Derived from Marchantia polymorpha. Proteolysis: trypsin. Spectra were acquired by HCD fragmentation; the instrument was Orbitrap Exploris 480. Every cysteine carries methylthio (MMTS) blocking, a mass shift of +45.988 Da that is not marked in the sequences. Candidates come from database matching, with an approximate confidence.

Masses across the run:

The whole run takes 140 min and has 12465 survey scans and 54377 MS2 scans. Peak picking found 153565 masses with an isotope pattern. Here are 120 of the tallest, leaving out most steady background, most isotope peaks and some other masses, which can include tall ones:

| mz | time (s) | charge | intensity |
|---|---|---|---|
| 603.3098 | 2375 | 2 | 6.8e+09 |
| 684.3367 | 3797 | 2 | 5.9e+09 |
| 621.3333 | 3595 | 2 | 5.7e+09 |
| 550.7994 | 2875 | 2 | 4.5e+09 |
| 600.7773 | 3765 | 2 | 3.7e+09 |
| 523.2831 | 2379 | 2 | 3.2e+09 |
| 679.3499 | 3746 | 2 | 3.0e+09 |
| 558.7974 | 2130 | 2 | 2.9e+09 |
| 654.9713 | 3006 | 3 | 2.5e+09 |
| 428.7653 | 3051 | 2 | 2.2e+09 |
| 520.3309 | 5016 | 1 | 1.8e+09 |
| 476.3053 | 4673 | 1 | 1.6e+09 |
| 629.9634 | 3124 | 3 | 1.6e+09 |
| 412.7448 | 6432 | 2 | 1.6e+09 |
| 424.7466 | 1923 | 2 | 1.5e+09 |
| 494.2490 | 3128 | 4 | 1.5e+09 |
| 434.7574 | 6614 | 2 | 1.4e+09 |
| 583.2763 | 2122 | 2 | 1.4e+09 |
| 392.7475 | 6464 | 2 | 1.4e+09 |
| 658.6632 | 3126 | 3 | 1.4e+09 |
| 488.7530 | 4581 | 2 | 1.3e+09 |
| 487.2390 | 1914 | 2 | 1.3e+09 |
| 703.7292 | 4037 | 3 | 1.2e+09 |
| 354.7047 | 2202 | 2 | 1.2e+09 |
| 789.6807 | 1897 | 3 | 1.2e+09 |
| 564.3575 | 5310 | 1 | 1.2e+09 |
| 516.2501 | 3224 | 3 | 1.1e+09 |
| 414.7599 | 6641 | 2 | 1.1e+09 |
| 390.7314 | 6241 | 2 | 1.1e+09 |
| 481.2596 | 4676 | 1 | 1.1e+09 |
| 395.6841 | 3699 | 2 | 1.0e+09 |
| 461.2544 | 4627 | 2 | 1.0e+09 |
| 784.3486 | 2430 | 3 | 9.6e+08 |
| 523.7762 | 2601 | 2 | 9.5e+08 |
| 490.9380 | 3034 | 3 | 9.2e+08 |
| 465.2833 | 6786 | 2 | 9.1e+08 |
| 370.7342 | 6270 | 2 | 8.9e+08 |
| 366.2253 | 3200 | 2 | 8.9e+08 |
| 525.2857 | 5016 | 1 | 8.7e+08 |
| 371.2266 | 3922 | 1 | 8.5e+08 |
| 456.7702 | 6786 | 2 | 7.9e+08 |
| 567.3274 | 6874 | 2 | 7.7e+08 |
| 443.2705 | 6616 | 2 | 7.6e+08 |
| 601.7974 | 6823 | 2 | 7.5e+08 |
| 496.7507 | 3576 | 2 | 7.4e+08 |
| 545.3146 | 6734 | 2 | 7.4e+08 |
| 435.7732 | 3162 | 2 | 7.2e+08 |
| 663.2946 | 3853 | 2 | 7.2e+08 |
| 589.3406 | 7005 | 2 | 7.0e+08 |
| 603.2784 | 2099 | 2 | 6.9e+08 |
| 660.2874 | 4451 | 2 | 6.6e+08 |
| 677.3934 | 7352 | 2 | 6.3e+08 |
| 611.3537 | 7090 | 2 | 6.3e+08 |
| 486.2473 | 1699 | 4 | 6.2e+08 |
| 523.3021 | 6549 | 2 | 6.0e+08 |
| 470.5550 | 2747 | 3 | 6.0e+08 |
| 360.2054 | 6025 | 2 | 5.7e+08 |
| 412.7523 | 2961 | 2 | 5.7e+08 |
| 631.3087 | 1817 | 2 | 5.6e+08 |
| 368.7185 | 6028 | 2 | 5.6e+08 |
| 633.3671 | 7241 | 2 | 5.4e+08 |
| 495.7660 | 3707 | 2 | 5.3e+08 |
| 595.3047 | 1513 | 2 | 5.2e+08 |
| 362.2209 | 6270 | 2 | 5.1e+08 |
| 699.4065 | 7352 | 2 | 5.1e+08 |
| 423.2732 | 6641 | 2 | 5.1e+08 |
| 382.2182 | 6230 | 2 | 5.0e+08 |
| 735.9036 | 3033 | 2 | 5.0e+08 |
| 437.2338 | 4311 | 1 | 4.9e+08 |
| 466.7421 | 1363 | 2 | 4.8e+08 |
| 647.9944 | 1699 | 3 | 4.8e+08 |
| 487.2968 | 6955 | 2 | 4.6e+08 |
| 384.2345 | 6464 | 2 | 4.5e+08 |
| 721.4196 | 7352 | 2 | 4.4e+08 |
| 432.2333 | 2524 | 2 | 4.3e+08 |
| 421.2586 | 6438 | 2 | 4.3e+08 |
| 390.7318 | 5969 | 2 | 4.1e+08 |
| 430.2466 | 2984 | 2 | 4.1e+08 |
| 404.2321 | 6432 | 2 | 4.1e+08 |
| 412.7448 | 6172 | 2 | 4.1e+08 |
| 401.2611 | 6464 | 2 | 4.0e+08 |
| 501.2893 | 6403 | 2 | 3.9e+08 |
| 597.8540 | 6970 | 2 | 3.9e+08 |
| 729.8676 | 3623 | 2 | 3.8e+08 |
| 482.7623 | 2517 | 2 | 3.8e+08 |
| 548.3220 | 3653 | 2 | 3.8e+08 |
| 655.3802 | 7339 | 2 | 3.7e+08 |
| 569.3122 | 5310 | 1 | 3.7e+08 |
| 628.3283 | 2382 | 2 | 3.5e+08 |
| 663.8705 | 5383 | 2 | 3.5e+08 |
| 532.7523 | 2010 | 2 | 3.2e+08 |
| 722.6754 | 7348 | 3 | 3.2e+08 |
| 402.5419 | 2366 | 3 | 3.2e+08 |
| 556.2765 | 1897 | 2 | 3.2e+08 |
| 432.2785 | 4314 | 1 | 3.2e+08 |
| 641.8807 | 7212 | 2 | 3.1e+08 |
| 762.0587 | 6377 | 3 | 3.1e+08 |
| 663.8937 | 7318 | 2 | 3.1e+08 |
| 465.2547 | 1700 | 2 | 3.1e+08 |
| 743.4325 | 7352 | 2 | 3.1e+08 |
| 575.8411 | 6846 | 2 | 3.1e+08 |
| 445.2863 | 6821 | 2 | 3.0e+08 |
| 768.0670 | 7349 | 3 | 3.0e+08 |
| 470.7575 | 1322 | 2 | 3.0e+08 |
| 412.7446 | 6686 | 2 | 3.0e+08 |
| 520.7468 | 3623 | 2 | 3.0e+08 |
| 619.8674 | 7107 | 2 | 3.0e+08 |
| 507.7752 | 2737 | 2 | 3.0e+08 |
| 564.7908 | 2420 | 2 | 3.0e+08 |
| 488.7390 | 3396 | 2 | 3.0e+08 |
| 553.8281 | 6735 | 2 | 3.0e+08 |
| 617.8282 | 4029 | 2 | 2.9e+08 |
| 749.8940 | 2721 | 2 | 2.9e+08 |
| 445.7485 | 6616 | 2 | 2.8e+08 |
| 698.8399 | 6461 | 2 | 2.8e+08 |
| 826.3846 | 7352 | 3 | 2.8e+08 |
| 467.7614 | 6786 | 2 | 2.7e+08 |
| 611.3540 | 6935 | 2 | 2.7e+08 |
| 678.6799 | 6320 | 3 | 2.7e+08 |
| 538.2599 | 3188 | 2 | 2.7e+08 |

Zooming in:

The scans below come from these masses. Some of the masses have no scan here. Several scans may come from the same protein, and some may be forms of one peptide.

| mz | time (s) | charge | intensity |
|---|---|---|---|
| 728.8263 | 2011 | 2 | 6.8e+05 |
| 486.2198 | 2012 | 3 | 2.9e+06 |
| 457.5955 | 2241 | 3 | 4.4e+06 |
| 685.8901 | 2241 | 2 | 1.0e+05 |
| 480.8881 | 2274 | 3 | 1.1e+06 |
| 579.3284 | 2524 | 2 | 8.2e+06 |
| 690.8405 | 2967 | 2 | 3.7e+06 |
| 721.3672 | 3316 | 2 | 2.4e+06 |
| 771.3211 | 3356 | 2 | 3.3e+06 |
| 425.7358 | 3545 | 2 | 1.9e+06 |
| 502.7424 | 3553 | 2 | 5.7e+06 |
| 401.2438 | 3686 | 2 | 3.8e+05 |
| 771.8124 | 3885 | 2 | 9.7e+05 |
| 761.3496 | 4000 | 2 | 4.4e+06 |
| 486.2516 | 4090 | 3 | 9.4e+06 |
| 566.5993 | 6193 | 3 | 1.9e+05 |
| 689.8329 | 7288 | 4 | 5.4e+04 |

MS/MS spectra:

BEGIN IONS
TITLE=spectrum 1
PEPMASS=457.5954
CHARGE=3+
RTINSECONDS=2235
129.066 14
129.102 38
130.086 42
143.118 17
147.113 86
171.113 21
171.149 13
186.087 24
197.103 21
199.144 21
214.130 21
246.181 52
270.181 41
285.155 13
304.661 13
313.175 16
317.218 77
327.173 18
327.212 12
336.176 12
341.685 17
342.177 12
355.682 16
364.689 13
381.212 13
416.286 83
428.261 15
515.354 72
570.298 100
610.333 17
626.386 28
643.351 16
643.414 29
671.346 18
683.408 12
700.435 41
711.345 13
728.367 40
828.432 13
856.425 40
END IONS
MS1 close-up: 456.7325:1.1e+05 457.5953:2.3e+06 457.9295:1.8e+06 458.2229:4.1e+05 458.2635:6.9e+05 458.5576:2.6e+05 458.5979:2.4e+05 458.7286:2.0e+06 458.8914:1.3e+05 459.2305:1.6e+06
Ranked matches: {"GRLENTGQVVAVK": "confident, 99%"}
Annotation:
* 147.113 = y(1)+
* 246.181 = y(2)+
* 317.218 = y(3)+
* 416.286 = y(4)+
* 515.354 = y(5)+
* 643.414 = y(6)+
* 700.435 = y(7)+
* 214.130 = b(2)+
* 327.212 = b(3)+
* 570.298 = b(5)+
* 671.346 = b(6)+
* 336.176 = b(6)++
* 728.367 = b(7)+
* 364.689 = b(7)++
* 856.425 = b(8)+
* 129.102 = y(1)-H2O+
* 130.086 = y(1)-NH3+
* 626.386 = y(6)-NH3+
* 683.408 = y(7)-NH3+
* 197.103 = b(2)-NH3+
* 327.173 = b(6)-H2O++
* 711.345 = b(7)-NH3+
* 355.682 = b(7)-H2O++
* 643.351 = a(6)+
* 828.432 = a(8)+
* 143.118 = internal VA-CO
* 171.113 = internal VA
* 171.149 = internal VV-CO
* 186.087 = internal GQ
* 199.144 = internal VV
* 270.181 = internal VVA
* 285.155 = internal GQV

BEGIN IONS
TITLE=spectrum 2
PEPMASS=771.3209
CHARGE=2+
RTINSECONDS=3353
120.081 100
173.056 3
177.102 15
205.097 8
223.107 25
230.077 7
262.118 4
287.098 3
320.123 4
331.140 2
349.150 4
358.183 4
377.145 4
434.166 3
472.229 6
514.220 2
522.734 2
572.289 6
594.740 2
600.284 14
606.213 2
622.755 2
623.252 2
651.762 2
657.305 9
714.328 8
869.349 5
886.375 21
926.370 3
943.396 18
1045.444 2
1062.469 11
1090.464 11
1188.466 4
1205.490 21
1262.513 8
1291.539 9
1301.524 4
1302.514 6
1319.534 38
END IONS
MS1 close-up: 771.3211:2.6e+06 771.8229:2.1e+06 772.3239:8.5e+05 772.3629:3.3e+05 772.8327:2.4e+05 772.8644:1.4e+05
Ranked matches: {"RSNNQGGGDGFDGGFG": "confident, 99%"}
Annotation:
* 223.107 = y(2)+
* 358.183 = b(3)+
* 472.229 = b(4)+
* 600.284 = b(5)+
* 657.305 = b(6)+
* 714.328 = b(7)+
* 886.375 = b(9)+
* 943.396 = b(10)+
* 1090.464 = b(11)+
* 1205.490 = b(12)+
* 1262.513 = b(13)+
* 1319.534 = b(14)+
* 205.097 = y(2)-H2O+
* 262.118 = y(3)-H2O+
* 434.166 = y(5)-H2O+
* 869.349 = b(9)-NH3+
* 926.370 = b(10)-NH3+
* 1188.466 = b(12)-NH3+
* 594.740 = b(12)-NH3++
* 622.755 = b(13)-H2O++
* 623.252 = b(13)-NH3++
* 1301.524 = b(14)-H2O+
* 1302.514 = b(14)-NH3+
* 651.762 = b(14)-NH3++
* 572.289 = a(5)+
* 1062.469 = a(11)+
* 1291.539 = a(14)+
* 173.056 = internal GD
* 230.077 = internal GGD
* 287.098 = internal GGGD
* 320.123 = internal DGF
* 377.145 = internal GDGF
* 120.081 = imm(F)

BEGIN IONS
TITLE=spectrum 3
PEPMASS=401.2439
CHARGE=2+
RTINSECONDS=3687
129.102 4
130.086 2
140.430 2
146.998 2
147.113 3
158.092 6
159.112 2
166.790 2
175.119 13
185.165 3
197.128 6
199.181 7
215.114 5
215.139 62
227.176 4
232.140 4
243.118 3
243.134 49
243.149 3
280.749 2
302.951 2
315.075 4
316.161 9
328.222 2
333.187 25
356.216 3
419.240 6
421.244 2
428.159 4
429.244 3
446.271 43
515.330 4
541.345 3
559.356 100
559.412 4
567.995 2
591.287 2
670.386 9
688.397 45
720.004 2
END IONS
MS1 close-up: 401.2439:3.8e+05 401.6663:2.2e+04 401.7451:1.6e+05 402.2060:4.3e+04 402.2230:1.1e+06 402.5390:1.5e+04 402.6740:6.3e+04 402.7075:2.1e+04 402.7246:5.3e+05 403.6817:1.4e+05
Ranked matches: {"LELLTGR": "likely, 75%", "LELITGR": "unlikely, 20%"}
Annotation, assuming the first:
* 175.119 = y(1)+
* 232.140 = y(2)+
* 333.187 = y(3)+
* 446.271 = y(4)+
* 559.356 = y(5)+
* 688.397 = y(6)+
* 243.134 = b(2)+
* 356.216 = b(3)+
* 158.092 = y(1)-NH3+
* 215.114 = y(2)-NH3+
* 316.161 = y(3)-NH3+
* 429.244 = y(4)-NH3+
* 541.345 = y(5)-H2O+
* 670.386 = y(6)-H2O+
* 215.139 = a(2)+
* 328.222 = a(3)+
* 199.181 = internal LL-CO
* 227.176 = internal LL

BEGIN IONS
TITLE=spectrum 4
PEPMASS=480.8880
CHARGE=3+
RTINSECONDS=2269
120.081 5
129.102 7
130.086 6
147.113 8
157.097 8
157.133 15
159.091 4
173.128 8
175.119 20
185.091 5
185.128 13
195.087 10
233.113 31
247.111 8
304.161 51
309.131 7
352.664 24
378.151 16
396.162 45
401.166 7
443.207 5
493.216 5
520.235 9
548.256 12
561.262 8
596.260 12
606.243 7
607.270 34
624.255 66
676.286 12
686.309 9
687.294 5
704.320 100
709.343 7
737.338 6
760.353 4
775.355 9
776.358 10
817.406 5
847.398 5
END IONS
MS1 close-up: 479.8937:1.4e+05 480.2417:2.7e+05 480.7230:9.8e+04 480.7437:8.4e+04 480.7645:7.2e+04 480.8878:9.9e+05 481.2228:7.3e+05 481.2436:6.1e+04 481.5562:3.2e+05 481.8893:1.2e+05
Ranked matches: {"HGNSPMLPSTDER": "confident, 99%"}
Annotation:
* 175.119 = y(1)+
* 304.161 = y(2)+
* 520.235 = y(4)+
* 607.270 = y(5)+
* 704.320 = y(6)+
* 352.664 = y(6)++
* 817.406 = y(7)+
* 195.087 = b(2)+
* 309.131 = b(3)+
* 396.162 = b(4)+
* 493.216 = b(5)+
* 247.111 = b(5)++
* 624.255 = b(6)+
* 737.338 = b(7)+
* 686.309 = y(6)-H2O+
* 687.294 = y(6)-NH3+
* 378.151 = b(4)-H2O+
* 606.243 = b(6)-H2O+
* 596.260 = a(6)+
* 709.343 = a(7)+
* 157.097 = internal SP-CO
* 185.091 = internal SP
* 401.166 = internal PSTD

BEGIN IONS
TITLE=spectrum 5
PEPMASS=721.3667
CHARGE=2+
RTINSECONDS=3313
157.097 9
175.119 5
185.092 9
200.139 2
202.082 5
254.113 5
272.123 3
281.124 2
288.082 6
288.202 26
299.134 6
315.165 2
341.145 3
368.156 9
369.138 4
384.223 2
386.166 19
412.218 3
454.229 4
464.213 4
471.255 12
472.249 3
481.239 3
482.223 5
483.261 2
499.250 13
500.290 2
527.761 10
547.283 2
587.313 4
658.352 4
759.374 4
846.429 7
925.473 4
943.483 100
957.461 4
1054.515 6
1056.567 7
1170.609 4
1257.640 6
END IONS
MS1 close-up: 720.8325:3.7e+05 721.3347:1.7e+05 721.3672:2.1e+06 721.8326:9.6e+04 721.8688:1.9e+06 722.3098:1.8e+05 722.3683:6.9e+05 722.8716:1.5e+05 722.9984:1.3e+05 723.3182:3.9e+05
Ranked matches: {"SPSNLPSTASPDLR": "confident, 99%"}
Annotation:
* 175.119 = y(1)+
* 288.202 = y(2)+
* 587.313 = y(5)+
* 658.352 = y(6)+
* 846.429 = y(8)+
* 943.483 = y(9)+
* 472.249 = y(9)++
* 1056.567 = y(10)+
* 1170.609 = y(11)+
* 1257.640 = y(12)+
* 185.092 = b(2)+
* 272.123 = b(3)+
* 386.166 = b(4)+
* 499.250 = b(5)+
* 925.473 = y(9)-H2O+
* 254.113 = b(3)-H2O+
* 368.156 = b(4)-H2O+
* 369.138 = b(4)-NH3+
* 481.239 = b(5)-H2O+
* 482.223 = b(5)-NH3+
* 157.097 = a(2)+
* 471.255 = a(5)+
* 202.082 = internal SN
* 281.124 = internal PSN-H2O
* 299.134 = internal PSN
* 315.165 = internal SNL
* 412.218 = internal PSNL

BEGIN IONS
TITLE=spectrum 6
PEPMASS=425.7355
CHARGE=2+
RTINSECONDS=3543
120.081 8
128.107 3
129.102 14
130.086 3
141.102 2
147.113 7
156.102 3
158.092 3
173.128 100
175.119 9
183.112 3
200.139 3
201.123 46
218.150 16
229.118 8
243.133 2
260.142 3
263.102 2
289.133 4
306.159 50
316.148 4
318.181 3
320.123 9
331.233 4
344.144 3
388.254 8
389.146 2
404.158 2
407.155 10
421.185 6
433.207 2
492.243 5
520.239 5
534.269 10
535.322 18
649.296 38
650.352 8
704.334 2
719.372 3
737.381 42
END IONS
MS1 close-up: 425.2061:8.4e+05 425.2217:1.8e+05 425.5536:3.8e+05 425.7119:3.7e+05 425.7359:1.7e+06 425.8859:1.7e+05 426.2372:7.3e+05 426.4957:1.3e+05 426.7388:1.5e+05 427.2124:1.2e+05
Ranked matches: {"LSDFGLAK": "probable, 90%", "ISDFGLAK": "unlikely, 10%"}
Annotation, assuming the first:
* 147.113 = y(1)+
* 218.150 = y(2)+
* 331.233 = y(3)+
* 388.254 = y(4)+
* 535.322 = y(5)+
* 650.352 = y(6)+
* 737.381 = y(7)+
* 201.123 = b(2)+
* 316.148 = b(3)+
* 520.239 = b(5)+
* 129.102 = y(1)-H2O+
* 130.086 = y(1)-NH3+
* 200.139 = y(2)-H2O+
* 719.372 = y(7)-H2O+
* 183.112 = b(2)-H2O+
* 173.128 = a(2)+
* 492.243 = a(5)+
* 263.102 = internal DF
* 318.181 = internal FGL
* 320.123 = internal DFG
* 407.155 = internal SDFG
* 433.207 = internal DFGL
* 120.081 = imm(F)

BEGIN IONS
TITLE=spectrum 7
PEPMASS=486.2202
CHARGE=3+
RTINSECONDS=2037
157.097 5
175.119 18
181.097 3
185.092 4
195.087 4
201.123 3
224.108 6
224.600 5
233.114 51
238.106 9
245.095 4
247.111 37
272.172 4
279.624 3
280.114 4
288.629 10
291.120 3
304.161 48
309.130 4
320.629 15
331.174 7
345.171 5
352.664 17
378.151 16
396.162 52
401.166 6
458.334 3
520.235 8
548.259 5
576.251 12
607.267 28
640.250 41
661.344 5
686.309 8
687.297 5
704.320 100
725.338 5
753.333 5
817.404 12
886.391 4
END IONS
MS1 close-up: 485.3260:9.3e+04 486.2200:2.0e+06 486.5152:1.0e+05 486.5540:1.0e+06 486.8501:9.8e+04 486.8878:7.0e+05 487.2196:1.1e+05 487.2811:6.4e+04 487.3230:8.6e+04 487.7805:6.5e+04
Compared with scan 4, the neutral mass is about 16.00 Da heavier. Shared peaks include that scan's b(5)++, y(1)+, y(2)+, y(4)+, y(5)+, y(6)+, y(6)++ and y(7)+. Moved by the same mass: that scan's b(6)+ to 640.250, b(7)+ to 753.333.
Ranked matches: {"HGNSPM[Oxidation]LPSTDER": "confident, 99%"}
Annotation:
* 175.119 = y(1)+
* 304.161 = y(2)+
* 520.235 = y(4)+
* 607.267 = y(5)+
* 704.320 = y(6)+
* 352.664 = y(6)++
* 817.404 = y(7)+
* 195.087 = b(2)+
* 309.130 = b(3)+
* 396.162 = b(4)+
* 247.111 = b(5)++
* 640.250 = b(6)+
* 320.629 = b(6)++
* 753.333 = b(7)+
* 686.309 = y(6)-H2O+
* 687.297 = y(6)-NH3+
* 291.120 = b(3)-H2O+
* 378.151 = b(4)-H2O+
* 238.106 = b(5)-H2O++
* 576.251 = b(6)-CH4SO+
* 725.338 = a(7)+
* 157.097 = internal SP-CO
* 185.092 = internal SP
* 245.095 = internal PM[Oxidation]
* 401.166 = internal PSTD

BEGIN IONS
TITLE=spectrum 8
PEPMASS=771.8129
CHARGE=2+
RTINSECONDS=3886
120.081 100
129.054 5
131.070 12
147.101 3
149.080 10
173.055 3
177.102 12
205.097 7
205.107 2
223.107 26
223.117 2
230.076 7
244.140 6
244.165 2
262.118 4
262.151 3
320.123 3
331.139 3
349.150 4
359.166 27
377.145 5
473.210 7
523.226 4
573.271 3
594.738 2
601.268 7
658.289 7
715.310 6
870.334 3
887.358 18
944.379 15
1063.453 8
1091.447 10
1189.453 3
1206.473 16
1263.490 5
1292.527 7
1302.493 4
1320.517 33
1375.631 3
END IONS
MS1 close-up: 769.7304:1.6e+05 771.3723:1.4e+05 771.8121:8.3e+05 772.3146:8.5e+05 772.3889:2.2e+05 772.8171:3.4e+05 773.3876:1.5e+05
Compared with scan 2, this peptide measures about 0.98 Da heavier. Shared peaks include scan 2's y(2)+. Moved by the same mass: scan 2's b(3)+ to 359.166, b(4)+ to 473.210, b(5)+ to 601.268, b(6)+ to 658.289, b(7)+ to 715.310.
Ranked matches: {"RSN[Deamidated]NQGGGDGFDGGFG": "likely, 80%", "RSNN[Deamidated]QGGGDGFDGGFG": "unlikely, 15%"}
Annotation, assuming the first:
* 223.107 = y(2)+
* 244.140 = b(2)+
* 359.166 = b(3)+
* 473.210 = b(4)+
* 601.268 = b(5)+
* 658.289 = b(6)+
* 715.310 = b(7)+
* 887.358 = b(9)+
* 944.379 = b(10)+
* 1091.447 = b(11)+
* 1206.473 = b(12)+
* 1263.490 = b(13)+
* 1320.517 = b(14)+
* 205.097 = y(2)-H2O+
* 262.118 = y(3)-H2O+
* 870.334 = b(9)-NH3+
* 1189.453 = b(12)-NH3+
* 594.738 = b(12)-H2O++
* 573.271 = a(5)+
* 1063.453 = a(11)+
* 1292.527 = a(14)+
* 173.055 = internal GD
* 230.076 = internal N[Deamidated]N
* 320.123 = internal DGF
* 377.145 = internal GDGF
* 120.081 = imm(F)

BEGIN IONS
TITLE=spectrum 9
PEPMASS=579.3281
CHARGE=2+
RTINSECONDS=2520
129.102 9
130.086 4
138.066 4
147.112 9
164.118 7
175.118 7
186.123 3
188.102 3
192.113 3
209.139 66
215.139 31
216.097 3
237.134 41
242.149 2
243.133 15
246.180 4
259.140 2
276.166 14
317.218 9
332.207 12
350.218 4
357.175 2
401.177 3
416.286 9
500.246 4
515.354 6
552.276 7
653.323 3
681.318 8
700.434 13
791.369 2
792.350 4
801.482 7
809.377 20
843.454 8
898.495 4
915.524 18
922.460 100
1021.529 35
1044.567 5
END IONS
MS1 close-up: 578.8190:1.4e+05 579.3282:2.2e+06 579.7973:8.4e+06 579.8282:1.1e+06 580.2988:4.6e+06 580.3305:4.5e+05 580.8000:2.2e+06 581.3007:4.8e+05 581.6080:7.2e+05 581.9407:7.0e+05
Against scan 1, the neutral mass is about 213.12 Da lighter. Recurring here: that scan's y(1)+, y(2)+, y(3)+, y(4)+, y(5)+ and y(7)+. Moved by the same mass: scan 1's b(5)+ to 357.175 (b(3)+ here).
Ranked matches: {"LENTGQVVAVK": "confident, 99%"}
Annotation:
* 147.112 = y(1)+
* 246.180 = y(2)+
* 317.218 = y(3)+
* 416.286 = y(4)+
* 515.354 = y(5)+
* 700.434 = y(7)+
* 801.482 = y(8)+
* 915.524 = y(9)+
* 1044.567 = y(10)+
* 243.133 = b(2)+
* 357.175 = b(3)+
* 129.102 = y(1)-H2O+
* 130.086 = y(1)-NH3+
* 898.495 = y(9)-NH3+
* 215.139 = a(2)+
* 401.177 = internal NTGQ
Likely co-fragmented peptide: HVIQEFETR, 2+, precursor 579.80. Ions: y(1)+ 175.118, b(2)+ 237.134, y(2)+ 276.166, b(3)+ 350.218, y(4)+ 552.276, y(5)+ 681.318, y(6)+ 809.377, y(7)+ 922.460, y(8)+ 1021.529

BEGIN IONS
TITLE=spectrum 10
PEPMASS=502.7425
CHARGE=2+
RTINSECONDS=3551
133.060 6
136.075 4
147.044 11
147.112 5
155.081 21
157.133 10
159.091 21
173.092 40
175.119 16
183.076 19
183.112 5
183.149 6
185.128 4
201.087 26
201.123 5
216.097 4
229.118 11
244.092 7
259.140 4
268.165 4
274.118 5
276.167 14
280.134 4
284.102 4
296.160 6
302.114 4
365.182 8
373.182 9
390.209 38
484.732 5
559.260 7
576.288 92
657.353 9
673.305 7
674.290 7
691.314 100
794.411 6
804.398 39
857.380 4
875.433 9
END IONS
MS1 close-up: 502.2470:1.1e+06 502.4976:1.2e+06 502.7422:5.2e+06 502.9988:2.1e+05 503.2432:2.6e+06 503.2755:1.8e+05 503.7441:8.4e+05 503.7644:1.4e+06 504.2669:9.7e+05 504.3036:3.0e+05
Ranked matches: {"EALDWNTR": "confident, 99%"}
Annotation:
* 175.119 = y(1)+
* 276.167 = y(2)+
* 390.209 = y(3)+
* 576.288 = y(4)+
* 691.314 = y(5)+
* 804.398 = y(6)+
* 875.433 = y(7)+
* 201.087 = b(2)+
* 259.140 = y(2)-NH3+
* 373.182 = y(3)-NH3+
* 559.260 = y(4)-NH3+
* 280.134 = y(4)-NH3++
* 673.305 = y(5)-H2O+
* 674.290 = y(5)-NH3+
* 183.076 = b(2)-H2O+
* 296.160 = b(3)-H2O+
* 173.092 = a(2)+
* 157.133 = internal AL-CO
* 185.128 = internal AL
* 201.123 = internal LD-CO
* 216.097 = internal NT
* 229.118 = internal LD
* 274.118 = internal DW-CO
* 302.114 = internal DW
* 159.091 = imm(W)

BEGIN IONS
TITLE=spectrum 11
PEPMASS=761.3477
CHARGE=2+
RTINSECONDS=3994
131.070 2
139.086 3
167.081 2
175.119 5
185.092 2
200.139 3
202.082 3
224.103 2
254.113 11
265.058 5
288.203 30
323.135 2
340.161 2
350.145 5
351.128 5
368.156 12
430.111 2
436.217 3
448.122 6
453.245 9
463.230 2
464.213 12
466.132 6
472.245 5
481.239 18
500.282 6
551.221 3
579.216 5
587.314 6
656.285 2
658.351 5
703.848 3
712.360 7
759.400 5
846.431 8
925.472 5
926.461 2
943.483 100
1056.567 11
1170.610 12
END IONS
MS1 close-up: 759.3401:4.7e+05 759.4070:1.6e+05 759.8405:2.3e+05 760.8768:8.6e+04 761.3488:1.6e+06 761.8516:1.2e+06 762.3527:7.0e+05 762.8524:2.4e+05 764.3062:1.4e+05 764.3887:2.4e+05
Compared with scan 5, this peptide measures about 79.96 Da heavier. Recurring here: scan 5's y(2)+, y(5)+, y(6)+, y(8)+, y(9)+, y(9)++, y(10)+ and y(11)+. Moved by the same mass: that scan's b(2)+ to 265.058, b(4)+ to 466.132, b(5)+ to 579.216.
Ranked matches: {"S[Phospho]PSNLPSTASPDLR": "likely, 80%", "SPS[Phospho]NLPSTASPDLR": "unlikely, 15%"}
Annotation, assuming the first:
* 175.119 = y(1)+
* 288.203 = y(2)+
* 500.282 = y(4)+
* 587.314 = y(5)+
* 658.351 = y(6)+
* 759.400 = y(7)+
* 846.431 = y(8)+
* 943.483 = y(9)+
* 472.245 = y(9)++
* 1056.567 = y(10)+
* 1170.610 = y(11)+
* 265.058 = b(2)+
* 466.132 = b(4)+
* 579.216 = b(5)+
* 925.472 = y(9)-H2O+
* 926.461 = y(9)-NH3+
* 167.081 = b(2)-H3PO4+
* 254.113 = b(3)-H3PO4+
* 368.156 = b(4)-H3PO4+
* 448.122 = b(4)-H2O+
* 481.239 = b(5)-H3PO4+
* 551.221 = a(5)+
* 712.360 = precursor-H3PO4++
* 185.092 = internal PS
* 202.082 = internal SN

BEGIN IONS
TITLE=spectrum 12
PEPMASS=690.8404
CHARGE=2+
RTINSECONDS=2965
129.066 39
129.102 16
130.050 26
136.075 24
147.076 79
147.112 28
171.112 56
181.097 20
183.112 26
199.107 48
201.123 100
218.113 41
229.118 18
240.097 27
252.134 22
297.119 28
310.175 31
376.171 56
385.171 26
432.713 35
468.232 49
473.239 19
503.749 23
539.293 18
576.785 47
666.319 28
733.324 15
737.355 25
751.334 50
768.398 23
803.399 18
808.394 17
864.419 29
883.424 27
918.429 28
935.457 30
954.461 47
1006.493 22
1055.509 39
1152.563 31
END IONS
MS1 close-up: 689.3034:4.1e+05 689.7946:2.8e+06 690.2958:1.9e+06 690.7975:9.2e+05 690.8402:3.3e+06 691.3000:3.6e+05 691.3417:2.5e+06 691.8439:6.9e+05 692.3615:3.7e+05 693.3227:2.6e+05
Ranked matches: {"EVPTADGATHIAAQ": "confident, 98%"}
Annotation:
* 147.076 = y(1)+
* 218.113 = y(2)+
* 539.293 = y(5)+
* 768.398 = y(8)+
* 883.424 = y(9)+
* 954.461 = y(10)+
* 1055.509 = y(11)+
* 1152.563 = y(12)+
* 576.785 = y(12)++
* 229.118 = b(2)+
* 129.066 = y(1)-H2O+
* 130.050 = y(1)-NH3+
* 201.123 = a(2)+
* 385.171 = internal PTAD

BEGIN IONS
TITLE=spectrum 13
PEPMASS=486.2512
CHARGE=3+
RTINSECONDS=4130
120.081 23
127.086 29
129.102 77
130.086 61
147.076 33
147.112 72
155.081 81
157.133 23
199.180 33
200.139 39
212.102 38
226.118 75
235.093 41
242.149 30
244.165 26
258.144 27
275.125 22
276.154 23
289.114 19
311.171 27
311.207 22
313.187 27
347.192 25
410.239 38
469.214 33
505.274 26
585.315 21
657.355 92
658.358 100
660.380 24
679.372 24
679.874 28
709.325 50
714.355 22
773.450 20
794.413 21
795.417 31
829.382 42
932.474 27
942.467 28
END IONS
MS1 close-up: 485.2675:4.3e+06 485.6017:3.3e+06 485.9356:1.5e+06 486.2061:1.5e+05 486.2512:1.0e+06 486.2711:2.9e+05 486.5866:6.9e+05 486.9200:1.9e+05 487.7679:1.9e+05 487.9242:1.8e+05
Ranked matches: {"SSNILLDEGFHPK": "confident, 99%"}
Annotation:
* 147.112 = y(1)+
* 244.165 = y(2)+
* 585.315 = y(5)+
* 714.355 = y(6)+
* 829.382 = y(7)+
* 942.467 = y(8)+
* 289.114 = b(3)+
* 129.102 = y(1)-H2O+
* 130.086 = y(1)-NH3+
* 147.076 = a(2)+
* 120.081 = imm(F)

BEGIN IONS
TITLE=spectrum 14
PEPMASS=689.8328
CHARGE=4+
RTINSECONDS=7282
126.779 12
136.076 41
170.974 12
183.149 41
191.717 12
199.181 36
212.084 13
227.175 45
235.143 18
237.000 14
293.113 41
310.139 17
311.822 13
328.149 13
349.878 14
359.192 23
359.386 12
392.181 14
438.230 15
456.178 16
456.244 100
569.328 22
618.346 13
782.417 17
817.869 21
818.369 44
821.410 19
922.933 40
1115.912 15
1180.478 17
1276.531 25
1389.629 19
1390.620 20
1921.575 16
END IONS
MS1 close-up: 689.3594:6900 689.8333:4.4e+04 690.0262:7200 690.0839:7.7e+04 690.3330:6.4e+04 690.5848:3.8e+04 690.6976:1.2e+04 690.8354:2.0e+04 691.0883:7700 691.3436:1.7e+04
Ranked matches: {"LLVYEYMPLGCLEDHLHDLPPDK": "probable, 90%"}
Annotation:
* 359.192 = y(3)+
* 456.244 = y(4)+
* 569.328 = y(5)+
* 821.410 = y(7)+
* 817.869 = y(14)++
* 922.933 = y(16)++
* 227.175 = b(2)+
* 618.346 = b(5)+
* 438.230 = y(4)-H2O+
* 199.181 = a(2)+
* 293.113 = internal YE
* 310.139 = internal PPD
* 392.181 = internal VYE
* 456.178 = internal YEY
* 136.076 = imm(Y)

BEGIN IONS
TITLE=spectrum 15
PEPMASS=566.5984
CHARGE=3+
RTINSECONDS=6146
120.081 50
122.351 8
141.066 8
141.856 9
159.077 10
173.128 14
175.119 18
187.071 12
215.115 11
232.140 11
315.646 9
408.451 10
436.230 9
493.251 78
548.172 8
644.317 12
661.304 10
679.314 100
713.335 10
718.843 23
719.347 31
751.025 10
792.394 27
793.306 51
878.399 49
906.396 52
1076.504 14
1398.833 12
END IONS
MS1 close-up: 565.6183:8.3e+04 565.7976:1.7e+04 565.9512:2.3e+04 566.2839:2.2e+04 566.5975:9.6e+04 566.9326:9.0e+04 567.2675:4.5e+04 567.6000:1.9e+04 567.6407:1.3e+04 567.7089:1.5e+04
Ranked matches: {"NFRPECLLGEGGFGR": "confident, 99%"}
Annotation:
* 175.119 = y(1)+
* 232.140 = y(2)+
* 436.230 = y(4)+
* 493.251 = y(5)+
* 679.314 = y(7)+
* 792.394 = y(8)+
* 718.843 = y(13)++
* 644.317 = b(5)+
* 793.306 = b(6)+
* 906.396 = b(7)+
* 1076.504 = b(9)+
* 215.115 = y(2)-NH3+
* 661.304 = y(7)-H2O+
* 878.399 = a(7)+
* 159.077 = internal GE-CO
* 187.071 = internal GE
* 120.081 = imm(F)
* 719.347 = y(13)++ iso1

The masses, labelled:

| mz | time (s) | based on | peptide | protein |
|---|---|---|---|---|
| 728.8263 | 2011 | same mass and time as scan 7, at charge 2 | HGNSPM[Oxidation]LPSTDER | non-specific serine/threonine protein kinase (A0AAF6B223) |
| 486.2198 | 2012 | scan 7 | HGNSPM[Oxidation]LPSTDER | non-specific serine/threonine protein kinase (A0AAF6B223) |
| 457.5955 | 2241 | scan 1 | GRLENTGQVVAVK | non-specific serine/threonine protein kinase (A0AAF6B223) |
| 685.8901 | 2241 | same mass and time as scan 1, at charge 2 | GRLENTGQVVAVK | non-specific serine/threonine protein kinase (A0AAF6B223) |
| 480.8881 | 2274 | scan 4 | HGNSPMLPSTDER | non-specific serine/threonine protein kinase (A0AAF6B223) |
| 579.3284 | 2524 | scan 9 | LENTGQVVAVK | non-specific serine/threonine protein kinase (A0AAF6B223) |
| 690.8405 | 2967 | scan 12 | EVPTADGATHIAAQ | non-specific serine/threonine protein kinase (A0AAF6B223) |
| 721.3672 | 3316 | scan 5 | SPSNLPSTASPDLR | non-specific serine/threonine protein kinase (A0AAF6B223) |
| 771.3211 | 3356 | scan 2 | RSNNQGGGDGFDGGFG | non-specific serine/threonine protein kinase (A0AAF6B223) |
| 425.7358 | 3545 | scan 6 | LSDFGLAK | non-specific serine/threonine protein kinase (A0AAF6B223) |
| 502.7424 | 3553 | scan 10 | EALDWNTR | non-specific serine/threonine protein kinase (A0AAF6B223) |
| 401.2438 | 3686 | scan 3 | LELLTGR (I or L uncertain) | non-specific serine/threonine protein kinase (A0AAF6B223) |
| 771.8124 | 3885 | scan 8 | RSN[Deamidated]NQGGGDGFDGGFG (site uncertain) | non-specific serine/threonine protein kinase (A0AAF6B223) |
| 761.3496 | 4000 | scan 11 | S[Phospho]PSNLPSTASPDLR (site uncertain) | non-specific serine/threonine protein kinase (A0AAF6B223) |
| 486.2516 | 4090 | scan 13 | SSNILLDEGFHPK | non-specific serine/threonine protein kinase (A0AAF6B223) |
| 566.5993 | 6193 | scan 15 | NFRPECLLGEGGFGR | non-specific serine/threonine protein kinase (A0AAF6B223) |
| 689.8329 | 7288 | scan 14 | LLVYEYMPLGCLEDHLHDLPPDK | non-specific serine/threonine protein kinase (A0AAF6B223) |

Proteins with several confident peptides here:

- Scans 1, 2, 3, 4, 5, 6, 7, 8, 9, 10, 11, 12, 13, 14 and 15: 12 peptides of non-specific serine/threonine protein kinase (Mp_3g18020, A0AAF6B223). These scans cover residues 74-87, 100-114, 118-130, 172-202, 231-251, 296-302, 419-431, 445-458 and 536-551 of its 551 residues.